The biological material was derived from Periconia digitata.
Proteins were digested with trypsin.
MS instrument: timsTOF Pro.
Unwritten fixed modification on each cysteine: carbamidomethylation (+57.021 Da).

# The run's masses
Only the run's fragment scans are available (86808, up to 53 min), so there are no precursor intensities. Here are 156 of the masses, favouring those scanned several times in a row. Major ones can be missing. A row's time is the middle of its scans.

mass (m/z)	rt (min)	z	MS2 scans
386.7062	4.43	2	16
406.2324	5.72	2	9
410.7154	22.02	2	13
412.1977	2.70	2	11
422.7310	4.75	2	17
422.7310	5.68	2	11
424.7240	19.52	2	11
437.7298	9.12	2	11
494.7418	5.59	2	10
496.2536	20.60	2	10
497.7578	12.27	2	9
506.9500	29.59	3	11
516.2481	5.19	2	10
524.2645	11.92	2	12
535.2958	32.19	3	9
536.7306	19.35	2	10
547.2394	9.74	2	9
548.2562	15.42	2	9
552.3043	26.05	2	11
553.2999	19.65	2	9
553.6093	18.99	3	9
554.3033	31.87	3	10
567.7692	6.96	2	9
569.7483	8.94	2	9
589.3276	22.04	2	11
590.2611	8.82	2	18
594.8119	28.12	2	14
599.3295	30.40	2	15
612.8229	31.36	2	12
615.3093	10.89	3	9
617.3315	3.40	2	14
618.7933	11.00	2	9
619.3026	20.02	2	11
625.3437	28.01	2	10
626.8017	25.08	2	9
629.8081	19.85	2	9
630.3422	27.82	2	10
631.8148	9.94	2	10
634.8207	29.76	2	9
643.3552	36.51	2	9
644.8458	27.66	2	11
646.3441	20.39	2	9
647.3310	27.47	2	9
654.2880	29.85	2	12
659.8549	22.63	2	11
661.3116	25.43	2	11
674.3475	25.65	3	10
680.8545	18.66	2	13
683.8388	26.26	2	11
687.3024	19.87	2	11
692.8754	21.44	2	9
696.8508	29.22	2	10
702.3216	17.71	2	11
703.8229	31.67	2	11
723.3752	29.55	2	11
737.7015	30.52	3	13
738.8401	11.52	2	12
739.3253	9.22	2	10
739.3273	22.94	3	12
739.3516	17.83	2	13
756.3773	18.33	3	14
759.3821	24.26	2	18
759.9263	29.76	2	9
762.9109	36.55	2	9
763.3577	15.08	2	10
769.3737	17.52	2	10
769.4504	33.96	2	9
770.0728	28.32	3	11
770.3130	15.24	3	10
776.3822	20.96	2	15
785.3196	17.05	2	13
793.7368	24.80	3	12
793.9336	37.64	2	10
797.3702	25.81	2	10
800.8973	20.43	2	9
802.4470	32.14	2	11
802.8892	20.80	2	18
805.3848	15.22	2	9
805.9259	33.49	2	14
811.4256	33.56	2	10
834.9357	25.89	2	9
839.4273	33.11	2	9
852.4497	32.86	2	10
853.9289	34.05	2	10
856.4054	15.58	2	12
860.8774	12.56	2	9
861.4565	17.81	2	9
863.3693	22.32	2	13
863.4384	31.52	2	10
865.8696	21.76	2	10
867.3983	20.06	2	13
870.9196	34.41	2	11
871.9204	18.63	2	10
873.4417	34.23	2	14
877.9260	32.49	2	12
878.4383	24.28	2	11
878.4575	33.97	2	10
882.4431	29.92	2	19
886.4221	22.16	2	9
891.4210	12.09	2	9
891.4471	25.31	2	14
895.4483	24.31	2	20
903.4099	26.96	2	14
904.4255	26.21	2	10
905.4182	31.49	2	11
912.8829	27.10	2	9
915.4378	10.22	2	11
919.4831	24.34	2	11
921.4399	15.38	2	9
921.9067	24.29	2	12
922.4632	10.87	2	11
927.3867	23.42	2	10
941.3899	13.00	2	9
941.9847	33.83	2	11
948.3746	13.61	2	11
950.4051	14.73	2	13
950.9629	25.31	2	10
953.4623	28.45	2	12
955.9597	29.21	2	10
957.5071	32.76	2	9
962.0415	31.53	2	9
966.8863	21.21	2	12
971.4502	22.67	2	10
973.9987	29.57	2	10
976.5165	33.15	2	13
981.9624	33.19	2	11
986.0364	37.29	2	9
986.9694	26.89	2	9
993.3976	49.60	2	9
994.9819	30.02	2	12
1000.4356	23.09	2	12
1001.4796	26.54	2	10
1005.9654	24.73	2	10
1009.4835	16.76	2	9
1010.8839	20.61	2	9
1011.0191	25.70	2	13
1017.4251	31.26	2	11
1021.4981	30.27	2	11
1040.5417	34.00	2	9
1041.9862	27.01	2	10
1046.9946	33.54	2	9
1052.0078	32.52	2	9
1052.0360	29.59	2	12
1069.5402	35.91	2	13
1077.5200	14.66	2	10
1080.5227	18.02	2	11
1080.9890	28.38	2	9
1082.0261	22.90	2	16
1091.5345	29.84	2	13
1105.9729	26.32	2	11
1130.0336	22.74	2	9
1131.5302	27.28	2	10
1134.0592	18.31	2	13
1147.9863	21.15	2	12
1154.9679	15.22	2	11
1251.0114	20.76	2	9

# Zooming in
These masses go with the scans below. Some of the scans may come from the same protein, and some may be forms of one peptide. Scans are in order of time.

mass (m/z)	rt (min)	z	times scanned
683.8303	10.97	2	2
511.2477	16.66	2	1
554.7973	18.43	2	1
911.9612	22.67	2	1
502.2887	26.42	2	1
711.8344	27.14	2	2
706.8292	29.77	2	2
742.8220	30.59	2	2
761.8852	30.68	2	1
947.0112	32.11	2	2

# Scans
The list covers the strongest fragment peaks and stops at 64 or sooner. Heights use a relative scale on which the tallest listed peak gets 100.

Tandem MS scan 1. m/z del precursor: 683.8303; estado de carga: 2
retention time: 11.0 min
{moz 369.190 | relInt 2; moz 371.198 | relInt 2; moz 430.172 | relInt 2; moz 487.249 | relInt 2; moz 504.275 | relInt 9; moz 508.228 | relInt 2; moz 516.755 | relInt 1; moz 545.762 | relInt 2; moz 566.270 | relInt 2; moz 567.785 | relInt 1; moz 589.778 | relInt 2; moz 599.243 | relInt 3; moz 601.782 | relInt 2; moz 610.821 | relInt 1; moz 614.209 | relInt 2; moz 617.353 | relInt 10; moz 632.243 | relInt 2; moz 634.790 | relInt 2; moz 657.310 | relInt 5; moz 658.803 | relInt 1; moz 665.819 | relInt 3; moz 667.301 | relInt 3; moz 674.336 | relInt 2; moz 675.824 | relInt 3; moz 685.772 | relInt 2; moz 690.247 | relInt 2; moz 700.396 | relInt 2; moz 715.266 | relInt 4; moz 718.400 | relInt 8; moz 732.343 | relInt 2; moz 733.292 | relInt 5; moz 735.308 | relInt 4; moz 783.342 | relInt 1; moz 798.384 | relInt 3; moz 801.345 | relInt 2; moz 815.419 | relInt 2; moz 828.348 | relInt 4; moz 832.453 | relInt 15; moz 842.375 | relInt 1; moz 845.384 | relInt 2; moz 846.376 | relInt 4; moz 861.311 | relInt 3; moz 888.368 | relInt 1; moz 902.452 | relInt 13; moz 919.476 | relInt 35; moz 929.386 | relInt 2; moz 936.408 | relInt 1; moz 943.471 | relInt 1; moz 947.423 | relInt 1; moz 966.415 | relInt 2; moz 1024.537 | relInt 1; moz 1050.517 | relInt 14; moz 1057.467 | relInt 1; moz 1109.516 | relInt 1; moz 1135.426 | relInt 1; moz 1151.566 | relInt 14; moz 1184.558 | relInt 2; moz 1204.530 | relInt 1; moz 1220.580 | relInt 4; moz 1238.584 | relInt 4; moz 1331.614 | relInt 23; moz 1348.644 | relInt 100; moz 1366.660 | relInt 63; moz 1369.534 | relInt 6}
Explained peaks:
* 1366.660 = p
* 919.476 = y8
* 832.453 = y7
* 1050.517 = y9
* 1151.566 = y10
* 902.452 = y8-NH3
* 617.353 = y5
* 504.275 = y4
* 718.400 = y6
* 733.292 = b7-NH3
* 1238.584 = y11
* 846.376 = b8-NH3
* 1220.580 = b11
* 632.243 = b6-NH3
* 700.396 = y6-H2O
* 487.249 = y4-NH3
* 815.419 = y7-NH3
* 845.384 = b8-H2O
* 430.172 = b4-H2O
* 567.785 = y10-NH3++
* 947.423 = b9-NH3
* 516.755 = y9-H2O++
Best match: QSTMSNTLTQQK (0.99)

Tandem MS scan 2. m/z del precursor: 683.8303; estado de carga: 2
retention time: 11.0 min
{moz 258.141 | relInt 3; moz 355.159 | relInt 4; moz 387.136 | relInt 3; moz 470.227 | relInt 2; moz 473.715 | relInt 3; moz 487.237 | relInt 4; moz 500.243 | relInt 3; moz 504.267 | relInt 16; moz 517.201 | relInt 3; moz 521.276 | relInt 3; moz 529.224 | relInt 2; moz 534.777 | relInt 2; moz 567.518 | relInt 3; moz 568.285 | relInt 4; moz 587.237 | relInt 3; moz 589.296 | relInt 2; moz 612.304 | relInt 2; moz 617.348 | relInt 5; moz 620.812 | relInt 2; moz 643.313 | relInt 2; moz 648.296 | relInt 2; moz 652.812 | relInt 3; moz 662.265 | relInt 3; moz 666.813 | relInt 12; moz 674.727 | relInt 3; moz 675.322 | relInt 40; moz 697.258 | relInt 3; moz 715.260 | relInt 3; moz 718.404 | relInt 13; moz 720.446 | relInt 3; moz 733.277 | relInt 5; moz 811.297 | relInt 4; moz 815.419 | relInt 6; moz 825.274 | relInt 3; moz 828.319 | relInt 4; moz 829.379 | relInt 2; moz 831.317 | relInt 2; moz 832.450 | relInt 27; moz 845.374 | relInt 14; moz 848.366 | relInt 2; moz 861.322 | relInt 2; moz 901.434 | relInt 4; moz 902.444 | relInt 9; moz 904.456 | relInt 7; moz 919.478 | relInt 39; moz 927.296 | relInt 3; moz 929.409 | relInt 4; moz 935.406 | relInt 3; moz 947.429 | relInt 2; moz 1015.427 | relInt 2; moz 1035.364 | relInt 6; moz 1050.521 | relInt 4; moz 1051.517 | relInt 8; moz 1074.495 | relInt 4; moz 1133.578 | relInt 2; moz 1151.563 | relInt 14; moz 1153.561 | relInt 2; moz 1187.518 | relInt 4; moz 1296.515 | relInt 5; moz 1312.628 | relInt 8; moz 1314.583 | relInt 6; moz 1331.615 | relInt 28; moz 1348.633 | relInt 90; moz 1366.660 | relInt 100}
Same precursor as scan 1 and at about the same time. Recurring here: that scan's y6, y7, y8, y9 and y10.
Explained peaks:
* 1366.660 = p
* 675.322 = p-NH3++
* 919.478 = y8
* 832.450 = y7
* 1151.563 = y10
* 845.374 = b8-H2O
* 718.404 = y6
* 902.444 = y8-NH3
* 815.419 = y7-NH3
* 733.277 = b7-NH3
* 1050.521 = y9
* 517.201 = b5-H2O
* 258.141 = y2-NH3
Best match: QSTMSNTLTQQK (0.90)

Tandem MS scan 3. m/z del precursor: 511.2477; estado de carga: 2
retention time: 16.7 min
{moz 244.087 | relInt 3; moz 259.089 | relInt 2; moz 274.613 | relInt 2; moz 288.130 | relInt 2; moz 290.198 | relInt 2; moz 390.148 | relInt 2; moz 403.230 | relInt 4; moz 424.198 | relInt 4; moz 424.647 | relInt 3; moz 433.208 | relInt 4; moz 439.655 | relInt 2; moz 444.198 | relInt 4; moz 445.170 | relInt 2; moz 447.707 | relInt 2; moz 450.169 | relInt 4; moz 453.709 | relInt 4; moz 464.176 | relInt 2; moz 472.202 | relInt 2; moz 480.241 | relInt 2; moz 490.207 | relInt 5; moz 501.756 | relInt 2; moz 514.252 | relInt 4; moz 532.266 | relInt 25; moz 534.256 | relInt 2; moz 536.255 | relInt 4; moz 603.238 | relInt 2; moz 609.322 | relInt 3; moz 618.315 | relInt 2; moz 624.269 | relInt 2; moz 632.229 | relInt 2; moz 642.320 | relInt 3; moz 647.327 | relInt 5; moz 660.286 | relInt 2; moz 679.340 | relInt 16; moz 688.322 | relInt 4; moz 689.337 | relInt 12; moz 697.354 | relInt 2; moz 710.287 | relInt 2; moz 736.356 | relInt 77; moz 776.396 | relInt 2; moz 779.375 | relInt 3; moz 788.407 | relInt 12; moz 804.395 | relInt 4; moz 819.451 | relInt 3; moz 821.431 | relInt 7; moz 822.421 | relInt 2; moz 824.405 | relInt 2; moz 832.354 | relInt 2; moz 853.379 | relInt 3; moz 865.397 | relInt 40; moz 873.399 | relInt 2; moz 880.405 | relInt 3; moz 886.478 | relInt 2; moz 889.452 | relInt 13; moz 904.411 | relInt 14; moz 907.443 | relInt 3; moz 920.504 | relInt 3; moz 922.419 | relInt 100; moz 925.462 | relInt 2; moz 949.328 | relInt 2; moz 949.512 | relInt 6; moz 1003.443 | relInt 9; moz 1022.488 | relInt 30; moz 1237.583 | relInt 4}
Explained peaks:
* 922.419 = y8
* 736.356 = y6
* 865.397 = y7
* 532.266 = y4
* 679.340 = y5
* 904.411 = y8-H2O
* 403.230 = y3
* 424.198 = y7-H2O++
* 514.252 = y4-H2O
* 433.208 = y7++
* 259.089 = EE internal
Best match: VGEGFEEVR (0.99)

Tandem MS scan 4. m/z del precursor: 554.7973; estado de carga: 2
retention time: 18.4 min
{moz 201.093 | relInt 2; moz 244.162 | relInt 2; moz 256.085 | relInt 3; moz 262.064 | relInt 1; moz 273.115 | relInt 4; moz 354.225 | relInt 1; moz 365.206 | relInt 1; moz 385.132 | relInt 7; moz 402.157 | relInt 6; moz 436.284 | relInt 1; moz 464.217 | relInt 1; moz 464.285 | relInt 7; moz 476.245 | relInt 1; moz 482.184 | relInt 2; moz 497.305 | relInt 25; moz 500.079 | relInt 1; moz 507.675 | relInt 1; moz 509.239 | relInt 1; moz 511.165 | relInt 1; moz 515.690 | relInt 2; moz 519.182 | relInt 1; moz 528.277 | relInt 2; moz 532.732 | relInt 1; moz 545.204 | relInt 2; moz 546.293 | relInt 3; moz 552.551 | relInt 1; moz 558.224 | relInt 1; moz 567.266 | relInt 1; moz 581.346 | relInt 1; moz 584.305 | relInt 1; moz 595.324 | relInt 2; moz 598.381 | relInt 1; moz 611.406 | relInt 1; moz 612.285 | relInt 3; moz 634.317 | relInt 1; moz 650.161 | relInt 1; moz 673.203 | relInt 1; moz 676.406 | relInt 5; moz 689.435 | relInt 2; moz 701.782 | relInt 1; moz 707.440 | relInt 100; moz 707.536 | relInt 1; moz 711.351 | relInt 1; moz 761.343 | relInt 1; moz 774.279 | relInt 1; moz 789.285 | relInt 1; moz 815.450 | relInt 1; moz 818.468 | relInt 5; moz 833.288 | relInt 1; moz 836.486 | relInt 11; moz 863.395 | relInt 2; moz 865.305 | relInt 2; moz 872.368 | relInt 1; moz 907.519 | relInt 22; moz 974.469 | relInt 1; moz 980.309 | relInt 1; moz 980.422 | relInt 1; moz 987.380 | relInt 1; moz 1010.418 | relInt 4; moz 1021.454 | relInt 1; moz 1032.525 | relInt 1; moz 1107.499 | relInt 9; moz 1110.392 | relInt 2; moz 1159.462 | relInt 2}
Explained peaks:
* 707.440 = y7
* 497.305 = y5
* 907.519 = y9
* 836.486 = y8
* 464.285 = PIPGV internal
* 385.132 = b4-NH3
* 402.157 = b4
* 818.468 = y8-H2O
* 273.115 = b3
* 612.285 = b6
* 546.293 = p-NH3++
* 482.184 = b5-NH3
* 244.162 = y2
* 354.225 = y7++
Best match: SNAEPIPGVPK (0.99)

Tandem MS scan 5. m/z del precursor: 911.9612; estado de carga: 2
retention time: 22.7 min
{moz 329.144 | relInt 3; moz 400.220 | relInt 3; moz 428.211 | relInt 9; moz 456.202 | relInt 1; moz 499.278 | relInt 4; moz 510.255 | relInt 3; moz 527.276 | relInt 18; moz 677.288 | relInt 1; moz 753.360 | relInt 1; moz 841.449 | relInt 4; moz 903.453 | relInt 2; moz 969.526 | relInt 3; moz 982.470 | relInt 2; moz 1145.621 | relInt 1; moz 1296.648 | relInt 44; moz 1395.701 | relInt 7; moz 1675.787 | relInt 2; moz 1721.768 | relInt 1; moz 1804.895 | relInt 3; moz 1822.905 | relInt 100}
Explained peaks:
* 1296.648 = y12
* 527.276 = b5
* 428.211 = b4
* 1395.701 = y13
* 841.449 = y8
* 969.526 = y9
* 400.220 = a4
* 510.255 = b5-NH3
* 329.144 = b3
* 903.453 = p-NH3++
* 982.470 = b9
* 753.360 = b7
Best match: VDNVVPETQPITNGPSR (0.90)

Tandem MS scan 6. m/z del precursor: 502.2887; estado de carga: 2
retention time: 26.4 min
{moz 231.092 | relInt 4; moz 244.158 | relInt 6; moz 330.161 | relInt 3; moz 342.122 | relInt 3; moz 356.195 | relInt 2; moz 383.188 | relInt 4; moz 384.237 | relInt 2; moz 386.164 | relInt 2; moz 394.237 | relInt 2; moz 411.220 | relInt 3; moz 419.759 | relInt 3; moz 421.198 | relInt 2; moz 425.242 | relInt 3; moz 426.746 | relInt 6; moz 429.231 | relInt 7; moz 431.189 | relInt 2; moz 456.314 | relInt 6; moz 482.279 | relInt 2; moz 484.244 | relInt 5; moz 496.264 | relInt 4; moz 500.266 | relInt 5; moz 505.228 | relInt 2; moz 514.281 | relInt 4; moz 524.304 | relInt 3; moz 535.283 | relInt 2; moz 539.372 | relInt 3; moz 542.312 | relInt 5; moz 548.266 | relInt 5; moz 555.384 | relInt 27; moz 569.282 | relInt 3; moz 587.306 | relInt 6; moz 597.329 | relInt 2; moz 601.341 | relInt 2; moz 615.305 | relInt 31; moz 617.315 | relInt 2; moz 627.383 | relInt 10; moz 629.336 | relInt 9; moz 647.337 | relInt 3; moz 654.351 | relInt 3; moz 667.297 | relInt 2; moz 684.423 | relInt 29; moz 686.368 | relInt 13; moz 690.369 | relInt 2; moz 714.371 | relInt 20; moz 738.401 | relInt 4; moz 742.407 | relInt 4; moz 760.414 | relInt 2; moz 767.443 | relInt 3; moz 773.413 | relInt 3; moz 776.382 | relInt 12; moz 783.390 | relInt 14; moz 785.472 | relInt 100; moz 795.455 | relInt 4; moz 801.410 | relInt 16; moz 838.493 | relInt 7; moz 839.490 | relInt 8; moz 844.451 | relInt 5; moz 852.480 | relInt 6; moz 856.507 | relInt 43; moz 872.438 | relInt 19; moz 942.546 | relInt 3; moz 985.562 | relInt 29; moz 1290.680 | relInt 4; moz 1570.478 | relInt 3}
Explained peaks:
* 785.472 = y7
* 856.507 = y8
* 684.423 = y6
* 555.384 = y5
* 839.490 = y8-NH3
* 429.231 = TEVV internal
* 838.493 = y8-H2O
* 456.314 = y4
* 548.266 = b5
* 742.407 = b7-H2O
* 647.337 = b6
* 330.161 = TEV internal
* 760.414 = b7
* 384.237 = y7-H2O++
* 431.189 = b4-H2O
Best match: FATEVVLPK (0.99)

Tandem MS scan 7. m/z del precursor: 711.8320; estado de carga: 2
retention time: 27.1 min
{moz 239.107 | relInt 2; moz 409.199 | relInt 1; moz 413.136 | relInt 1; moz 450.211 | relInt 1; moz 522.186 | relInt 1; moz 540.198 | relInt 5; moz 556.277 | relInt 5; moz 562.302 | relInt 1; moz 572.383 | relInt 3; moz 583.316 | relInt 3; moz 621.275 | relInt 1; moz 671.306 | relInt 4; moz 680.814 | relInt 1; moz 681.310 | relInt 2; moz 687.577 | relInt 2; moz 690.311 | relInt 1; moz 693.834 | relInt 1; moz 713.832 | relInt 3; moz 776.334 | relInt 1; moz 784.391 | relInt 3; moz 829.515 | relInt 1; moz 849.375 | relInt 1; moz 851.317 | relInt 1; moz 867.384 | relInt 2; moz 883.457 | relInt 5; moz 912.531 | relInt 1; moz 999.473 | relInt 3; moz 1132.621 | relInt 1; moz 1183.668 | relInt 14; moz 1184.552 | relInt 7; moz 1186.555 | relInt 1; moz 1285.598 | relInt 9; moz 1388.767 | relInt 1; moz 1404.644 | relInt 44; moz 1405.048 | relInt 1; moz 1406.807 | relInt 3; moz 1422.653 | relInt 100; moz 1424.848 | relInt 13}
Explained peaks:
* 1422.653 = p
* 1285.598 = y11
* 1184.552 = y10
* 540.198 = b5
* 556.277 = y4
* 883.457 = y7
* 671.306 = y5
* 784.391 = y6
* 867.384 = b8
* 239.107 = b2
* 849.375 = b8-H2O
* 522.186 = b5-H2O
Best match: HTDADVIDFYAR (0.99)

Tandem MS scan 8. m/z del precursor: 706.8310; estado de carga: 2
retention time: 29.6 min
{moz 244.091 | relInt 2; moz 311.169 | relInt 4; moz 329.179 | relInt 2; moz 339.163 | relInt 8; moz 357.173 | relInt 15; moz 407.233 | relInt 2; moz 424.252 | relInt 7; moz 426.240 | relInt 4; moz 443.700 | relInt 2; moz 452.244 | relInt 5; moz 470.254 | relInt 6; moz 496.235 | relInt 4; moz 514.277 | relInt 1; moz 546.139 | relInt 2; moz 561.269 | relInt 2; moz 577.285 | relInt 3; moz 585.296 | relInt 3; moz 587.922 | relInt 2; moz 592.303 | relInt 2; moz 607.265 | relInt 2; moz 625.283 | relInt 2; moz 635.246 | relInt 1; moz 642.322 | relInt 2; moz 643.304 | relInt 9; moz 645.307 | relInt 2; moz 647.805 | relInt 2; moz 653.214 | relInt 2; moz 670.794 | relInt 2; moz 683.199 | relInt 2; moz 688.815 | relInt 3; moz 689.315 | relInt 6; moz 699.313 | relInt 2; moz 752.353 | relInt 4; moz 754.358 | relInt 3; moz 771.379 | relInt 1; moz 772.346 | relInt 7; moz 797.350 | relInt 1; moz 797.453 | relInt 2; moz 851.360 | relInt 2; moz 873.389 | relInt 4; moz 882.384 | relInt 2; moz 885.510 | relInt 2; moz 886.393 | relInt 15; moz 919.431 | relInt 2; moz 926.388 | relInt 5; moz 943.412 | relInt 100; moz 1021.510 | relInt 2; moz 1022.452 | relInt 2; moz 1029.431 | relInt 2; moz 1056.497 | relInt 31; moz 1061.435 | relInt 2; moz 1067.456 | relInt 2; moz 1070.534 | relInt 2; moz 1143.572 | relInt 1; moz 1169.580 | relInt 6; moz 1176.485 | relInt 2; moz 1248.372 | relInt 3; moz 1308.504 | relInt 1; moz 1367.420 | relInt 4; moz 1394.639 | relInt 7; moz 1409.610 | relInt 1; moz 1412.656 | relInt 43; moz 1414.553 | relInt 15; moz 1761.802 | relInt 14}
Explained peaks:
* 943.412 = y8
* 1412.656 = p
* 1056.497 = y9
* 886.393 = y7
* 357.173 = b3
* 643.304 = y5
* 339.163 = b3-H2O
* 772.346 = y6
* 470.254 = b4
* 1169.580 = y10
* 926.388 = y8-NH3
* 452.244 = b4-H2O
* 752.353 = b7-H2O
* 496.235 = y4
* 585.296 = y10++
* 244.091 = b2
* 642.322 = y11++
* 329.179 = a3
* 443.700 = y7++
Best match: ENLLGNEFEGYK (0.99)

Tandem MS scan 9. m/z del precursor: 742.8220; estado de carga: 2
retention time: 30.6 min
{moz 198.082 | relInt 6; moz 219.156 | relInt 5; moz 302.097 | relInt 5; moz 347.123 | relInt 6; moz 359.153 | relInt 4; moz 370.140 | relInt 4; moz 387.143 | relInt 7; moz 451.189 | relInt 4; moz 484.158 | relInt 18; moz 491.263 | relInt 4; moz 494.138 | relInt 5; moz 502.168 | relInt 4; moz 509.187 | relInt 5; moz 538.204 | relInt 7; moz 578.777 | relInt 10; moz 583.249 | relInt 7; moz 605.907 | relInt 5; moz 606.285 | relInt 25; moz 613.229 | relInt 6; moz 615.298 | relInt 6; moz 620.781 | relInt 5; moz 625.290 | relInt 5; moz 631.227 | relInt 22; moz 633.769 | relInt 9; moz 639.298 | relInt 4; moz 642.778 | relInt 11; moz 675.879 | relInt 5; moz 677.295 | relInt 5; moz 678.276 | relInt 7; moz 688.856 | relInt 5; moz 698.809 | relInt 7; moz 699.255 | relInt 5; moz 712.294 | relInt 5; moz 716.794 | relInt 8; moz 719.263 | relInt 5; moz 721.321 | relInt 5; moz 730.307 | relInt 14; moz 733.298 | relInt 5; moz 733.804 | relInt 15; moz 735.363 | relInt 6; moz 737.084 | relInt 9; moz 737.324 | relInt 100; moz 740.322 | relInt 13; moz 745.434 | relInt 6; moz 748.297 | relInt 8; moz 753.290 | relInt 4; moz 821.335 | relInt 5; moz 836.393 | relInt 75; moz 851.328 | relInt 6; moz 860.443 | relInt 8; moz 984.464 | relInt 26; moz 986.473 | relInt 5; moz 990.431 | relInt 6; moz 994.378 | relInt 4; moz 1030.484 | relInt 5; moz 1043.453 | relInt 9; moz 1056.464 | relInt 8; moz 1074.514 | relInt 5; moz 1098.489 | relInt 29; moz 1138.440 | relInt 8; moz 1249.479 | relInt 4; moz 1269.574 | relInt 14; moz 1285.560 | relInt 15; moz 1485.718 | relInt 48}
Explained peaks:
* 737.324 = y7
* 836.393 = y8
* 1098.489 = y10
* 606.285 = y6
* 631.227 = b6-H2O
* 484.158 = b5-H2O
* 733.804 = p-H2O++
* 730.307 = b7-H2O
* 642.778 = y12++
* 633.769 = y12-H2O++
* 748.297 = b7
* 387.143 = b4
* 302.097 = GED internal
* 1249.479 = b12-H2O
* 994.378 = b9
* 502.168 = b5
* 491.263 = y5
* 359.153 = a4
Best match: EAGEDFVMDAAMAK (0.99)

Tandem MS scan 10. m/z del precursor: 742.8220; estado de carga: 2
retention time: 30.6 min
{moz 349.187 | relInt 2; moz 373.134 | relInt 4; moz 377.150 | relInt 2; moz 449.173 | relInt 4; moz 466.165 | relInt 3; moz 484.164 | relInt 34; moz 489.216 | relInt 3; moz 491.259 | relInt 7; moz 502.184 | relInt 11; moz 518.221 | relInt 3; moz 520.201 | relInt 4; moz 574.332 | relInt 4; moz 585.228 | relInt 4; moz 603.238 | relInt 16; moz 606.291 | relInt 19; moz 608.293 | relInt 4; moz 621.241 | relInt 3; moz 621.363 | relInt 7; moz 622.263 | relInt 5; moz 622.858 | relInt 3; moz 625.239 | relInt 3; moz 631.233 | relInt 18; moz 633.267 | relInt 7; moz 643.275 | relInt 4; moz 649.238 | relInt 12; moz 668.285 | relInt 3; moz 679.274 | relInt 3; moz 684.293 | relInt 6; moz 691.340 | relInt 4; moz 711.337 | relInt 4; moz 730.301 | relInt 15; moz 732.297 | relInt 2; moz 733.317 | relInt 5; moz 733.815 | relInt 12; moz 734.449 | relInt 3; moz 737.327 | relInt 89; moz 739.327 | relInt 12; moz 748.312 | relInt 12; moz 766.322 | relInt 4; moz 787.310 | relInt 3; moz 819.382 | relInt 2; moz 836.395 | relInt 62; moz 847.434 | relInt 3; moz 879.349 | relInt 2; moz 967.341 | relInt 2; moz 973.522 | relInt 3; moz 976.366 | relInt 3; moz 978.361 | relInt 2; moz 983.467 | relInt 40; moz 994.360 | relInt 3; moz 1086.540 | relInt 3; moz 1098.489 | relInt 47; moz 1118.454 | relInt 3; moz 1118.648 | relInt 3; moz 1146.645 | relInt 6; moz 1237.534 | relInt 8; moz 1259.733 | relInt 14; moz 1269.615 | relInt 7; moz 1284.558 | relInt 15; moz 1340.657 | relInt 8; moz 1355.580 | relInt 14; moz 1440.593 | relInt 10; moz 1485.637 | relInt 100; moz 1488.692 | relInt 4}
The same precursor as scan 9 and at about the same time. Recurring here: that scan's b7, b9, y5, y6, y7, y8 and y10.
Explained peaks:
* 737.327 = y7
* 836.395 = y8
* 1098.489 = y10
* 983.467 = y9
* 484.164 = b5-H2O
* 606.291 = y6
* 631.233 = b6-H2O
* 730.301 = b7-H2O
* 1284.558 = y12
* 1355.580 = y13
* 748.312 = b7
* 733.815 = p-H2O++
* 649.238 = b6
* 502.184 = b5
* 491.259 = y5
* 373.134 = AGED internal
* 1118.454 = b11-H2O
* 976.366 = b9-H2O
* 994.360 = b9
* 879.349 = b8
* 349.187 = y3
* 819.382 = y8-NH3
Best match: EAGEDFVMDAAMAK (0.99)

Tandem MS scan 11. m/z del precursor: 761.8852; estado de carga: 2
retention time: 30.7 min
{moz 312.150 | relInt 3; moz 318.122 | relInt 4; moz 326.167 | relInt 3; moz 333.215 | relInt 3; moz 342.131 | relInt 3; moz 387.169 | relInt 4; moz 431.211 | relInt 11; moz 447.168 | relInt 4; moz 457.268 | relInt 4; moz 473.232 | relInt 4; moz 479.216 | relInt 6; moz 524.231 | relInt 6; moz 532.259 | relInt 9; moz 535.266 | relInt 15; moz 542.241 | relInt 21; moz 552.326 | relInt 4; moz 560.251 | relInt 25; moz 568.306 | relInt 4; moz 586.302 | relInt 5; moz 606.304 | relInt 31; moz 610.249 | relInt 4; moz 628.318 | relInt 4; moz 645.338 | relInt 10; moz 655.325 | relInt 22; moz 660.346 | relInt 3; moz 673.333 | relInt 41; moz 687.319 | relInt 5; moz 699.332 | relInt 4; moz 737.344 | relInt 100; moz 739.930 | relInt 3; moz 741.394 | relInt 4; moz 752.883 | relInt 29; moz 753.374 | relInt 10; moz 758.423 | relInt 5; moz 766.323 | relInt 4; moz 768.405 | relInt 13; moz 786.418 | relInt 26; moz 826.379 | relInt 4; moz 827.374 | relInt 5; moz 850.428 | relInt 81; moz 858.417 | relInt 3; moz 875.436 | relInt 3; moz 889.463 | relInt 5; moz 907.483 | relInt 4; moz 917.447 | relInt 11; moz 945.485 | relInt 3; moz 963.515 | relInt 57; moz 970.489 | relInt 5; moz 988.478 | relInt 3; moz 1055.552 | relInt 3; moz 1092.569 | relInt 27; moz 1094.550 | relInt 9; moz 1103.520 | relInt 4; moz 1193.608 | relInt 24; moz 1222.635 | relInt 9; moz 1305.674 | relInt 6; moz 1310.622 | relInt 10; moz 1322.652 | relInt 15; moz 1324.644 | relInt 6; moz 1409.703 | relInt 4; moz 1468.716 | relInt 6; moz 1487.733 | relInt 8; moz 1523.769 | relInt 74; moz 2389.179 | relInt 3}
Explained peaks:
* 737.344 = y7
* 850.428 = y8
* 963.515 = y9
* 673.333 = b6
* 606.304 = y6
* 752.883 = p-H2O++
* 1092.569 = y10
* 786.418 = b7
* 560.251 = b5
* 1193.608 = y11
* 655.325 = b6-H2O
* 542.241 = b5-H2O
* 1322.652 = y12
* 535.266 = y5
* 768.405 = b7-H2O
* 431.211 = b4
* 917.447 = b8
* 645.338 = a6
* 753.374 = p-NH3++
* 532.259 = a5
* 758.423 = a7
* 970.489 = b9-H2O
* 889.463 = a8
* 1409.703 = y13
* 1103.520 = b10
* 447.168 = SETE internal
* 945.485 = y9-H2O
* 333.215 = y3
* 988.478 = b9
* 312.150 = b3-H2O
Best match: LSETELLMADSVSK (0.99)

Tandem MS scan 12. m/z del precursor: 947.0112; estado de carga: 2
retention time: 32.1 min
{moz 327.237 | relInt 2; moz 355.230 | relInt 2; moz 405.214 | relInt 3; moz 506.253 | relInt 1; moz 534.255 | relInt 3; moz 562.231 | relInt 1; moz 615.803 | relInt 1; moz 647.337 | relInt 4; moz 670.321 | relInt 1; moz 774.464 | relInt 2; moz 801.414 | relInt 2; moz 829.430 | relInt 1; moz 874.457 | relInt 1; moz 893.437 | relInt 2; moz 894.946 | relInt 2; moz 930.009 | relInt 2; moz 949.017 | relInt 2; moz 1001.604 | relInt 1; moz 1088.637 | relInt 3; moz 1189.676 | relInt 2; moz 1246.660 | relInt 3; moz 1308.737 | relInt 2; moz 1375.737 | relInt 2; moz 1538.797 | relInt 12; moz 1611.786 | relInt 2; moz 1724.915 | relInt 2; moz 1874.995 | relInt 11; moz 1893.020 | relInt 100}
Explained peaks:
* 1893.020 = p
* 1538.797 = y14
* 647.337 = b6
* 1088.637 = y10
* 1375.737 = y13
* 774.464 = y7
* 327.237 = a4
* 355.230 = b4
* 1189.676 = y11
* 1001.604 = y9
Best match: IGAIYEGTSNIQLTTIAK (0.90)

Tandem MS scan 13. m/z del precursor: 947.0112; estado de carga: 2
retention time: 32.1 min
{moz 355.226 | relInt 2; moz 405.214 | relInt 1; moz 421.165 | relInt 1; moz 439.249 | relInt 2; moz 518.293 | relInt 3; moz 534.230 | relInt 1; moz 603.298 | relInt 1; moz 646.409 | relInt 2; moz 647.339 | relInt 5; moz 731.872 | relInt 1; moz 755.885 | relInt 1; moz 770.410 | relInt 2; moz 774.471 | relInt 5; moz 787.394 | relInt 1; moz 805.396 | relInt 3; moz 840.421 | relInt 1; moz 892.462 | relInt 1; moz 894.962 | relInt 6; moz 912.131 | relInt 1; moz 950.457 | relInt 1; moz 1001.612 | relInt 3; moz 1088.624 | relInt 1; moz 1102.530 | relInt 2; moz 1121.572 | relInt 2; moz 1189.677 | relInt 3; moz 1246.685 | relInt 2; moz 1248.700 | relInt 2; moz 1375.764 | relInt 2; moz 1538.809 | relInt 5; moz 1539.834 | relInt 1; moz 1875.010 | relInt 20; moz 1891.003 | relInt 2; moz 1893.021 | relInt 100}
The same precursor as scan 12 and at about the same time. Shared peaks include scan 12's b6, y7, y9, y10, y11, y13 and y14.
Explained peaks:
* 1893.021 = p
* 1538.809 = y14
* 774.471 = y7
* 647.339 = b6
* 1001.612 = y9
* 1189.677 = y11
* 805.396 = b8
* 518.293 = b5
* 1375.764 = y13
* 646.409 = y6
* 1246.685 = y12
* 1102.530 = b11-NH3
* 1088.624 = y10
* 787.394 = b8-H2O
Best match: IGAIYEGTSNIQLTTIAK (0.90)

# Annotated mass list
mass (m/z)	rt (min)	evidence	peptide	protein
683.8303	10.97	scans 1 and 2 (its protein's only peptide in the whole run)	QSTMSNTLTQQK	Pre-mRNA polyadenylation factor Fip1 domain-containing protein (A0A9W4US74) (rests on one peptide)
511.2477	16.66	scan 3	VGEGFEEVR	MaoC-like domain-containing protein (A0A9W4UR25)
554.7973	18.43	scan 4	SNAEPIPGVPK	MaoC-like domain-containing protein (A0A9W4UR25)
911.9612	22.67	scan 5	VDNVVPETQPITNGPSR	-
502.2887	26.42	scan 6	FATEVVLPK	Short/branched chain specific acyl-CoA dehydrogenase, mitochondrial (A0A9W4UP24)
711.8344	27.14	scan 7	HTDADVIDFYAR	MaoC-like domain-containing protein (A0A9W4UR25)
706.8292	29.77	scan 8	ENLLGNEFEGYK	Short/branched chain specific acyl-CoA dehydrogenase, mitochondrial (A0A9W4UP24)
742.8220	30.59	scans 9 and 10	EAGEDFVMDAAMAK	Short/branched chain specific acyl-CoA dehydrogenase, mitochondrial (A0A9W4UP24)
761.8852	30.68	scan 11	LSETELLMADSVSK	Short/branched chain specific acyl-CoA dehydrogenase, mitochondrial (A0A9W4UP24)
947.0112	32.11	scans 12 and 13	IGAIYEGTSNIQLTTIAK	Short/branched chain specific acyl-CoA dehydrogenase, mitochondrial (A0A9W4UP24)

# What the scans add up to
- Scans 3, 4 and 7: 3 peptides of MaoC-like domain-containing protein (PDIGIT_LOCUS13704, A0A9W4UR25). These scans cover residues 64-86 and 277-285 of its 314 residues.
- Scans 6, 8, 9, 10, 11, 12 and 13: 5 peptides of Short/branched chain specific acyl-CoA dehydrogenase, mitochondrial (PDIGIT_LOCUS12665, A0A9W4UP24). These scans cover residues 58-80, 274-285, 360-373 and 411-428 of its 436 residues.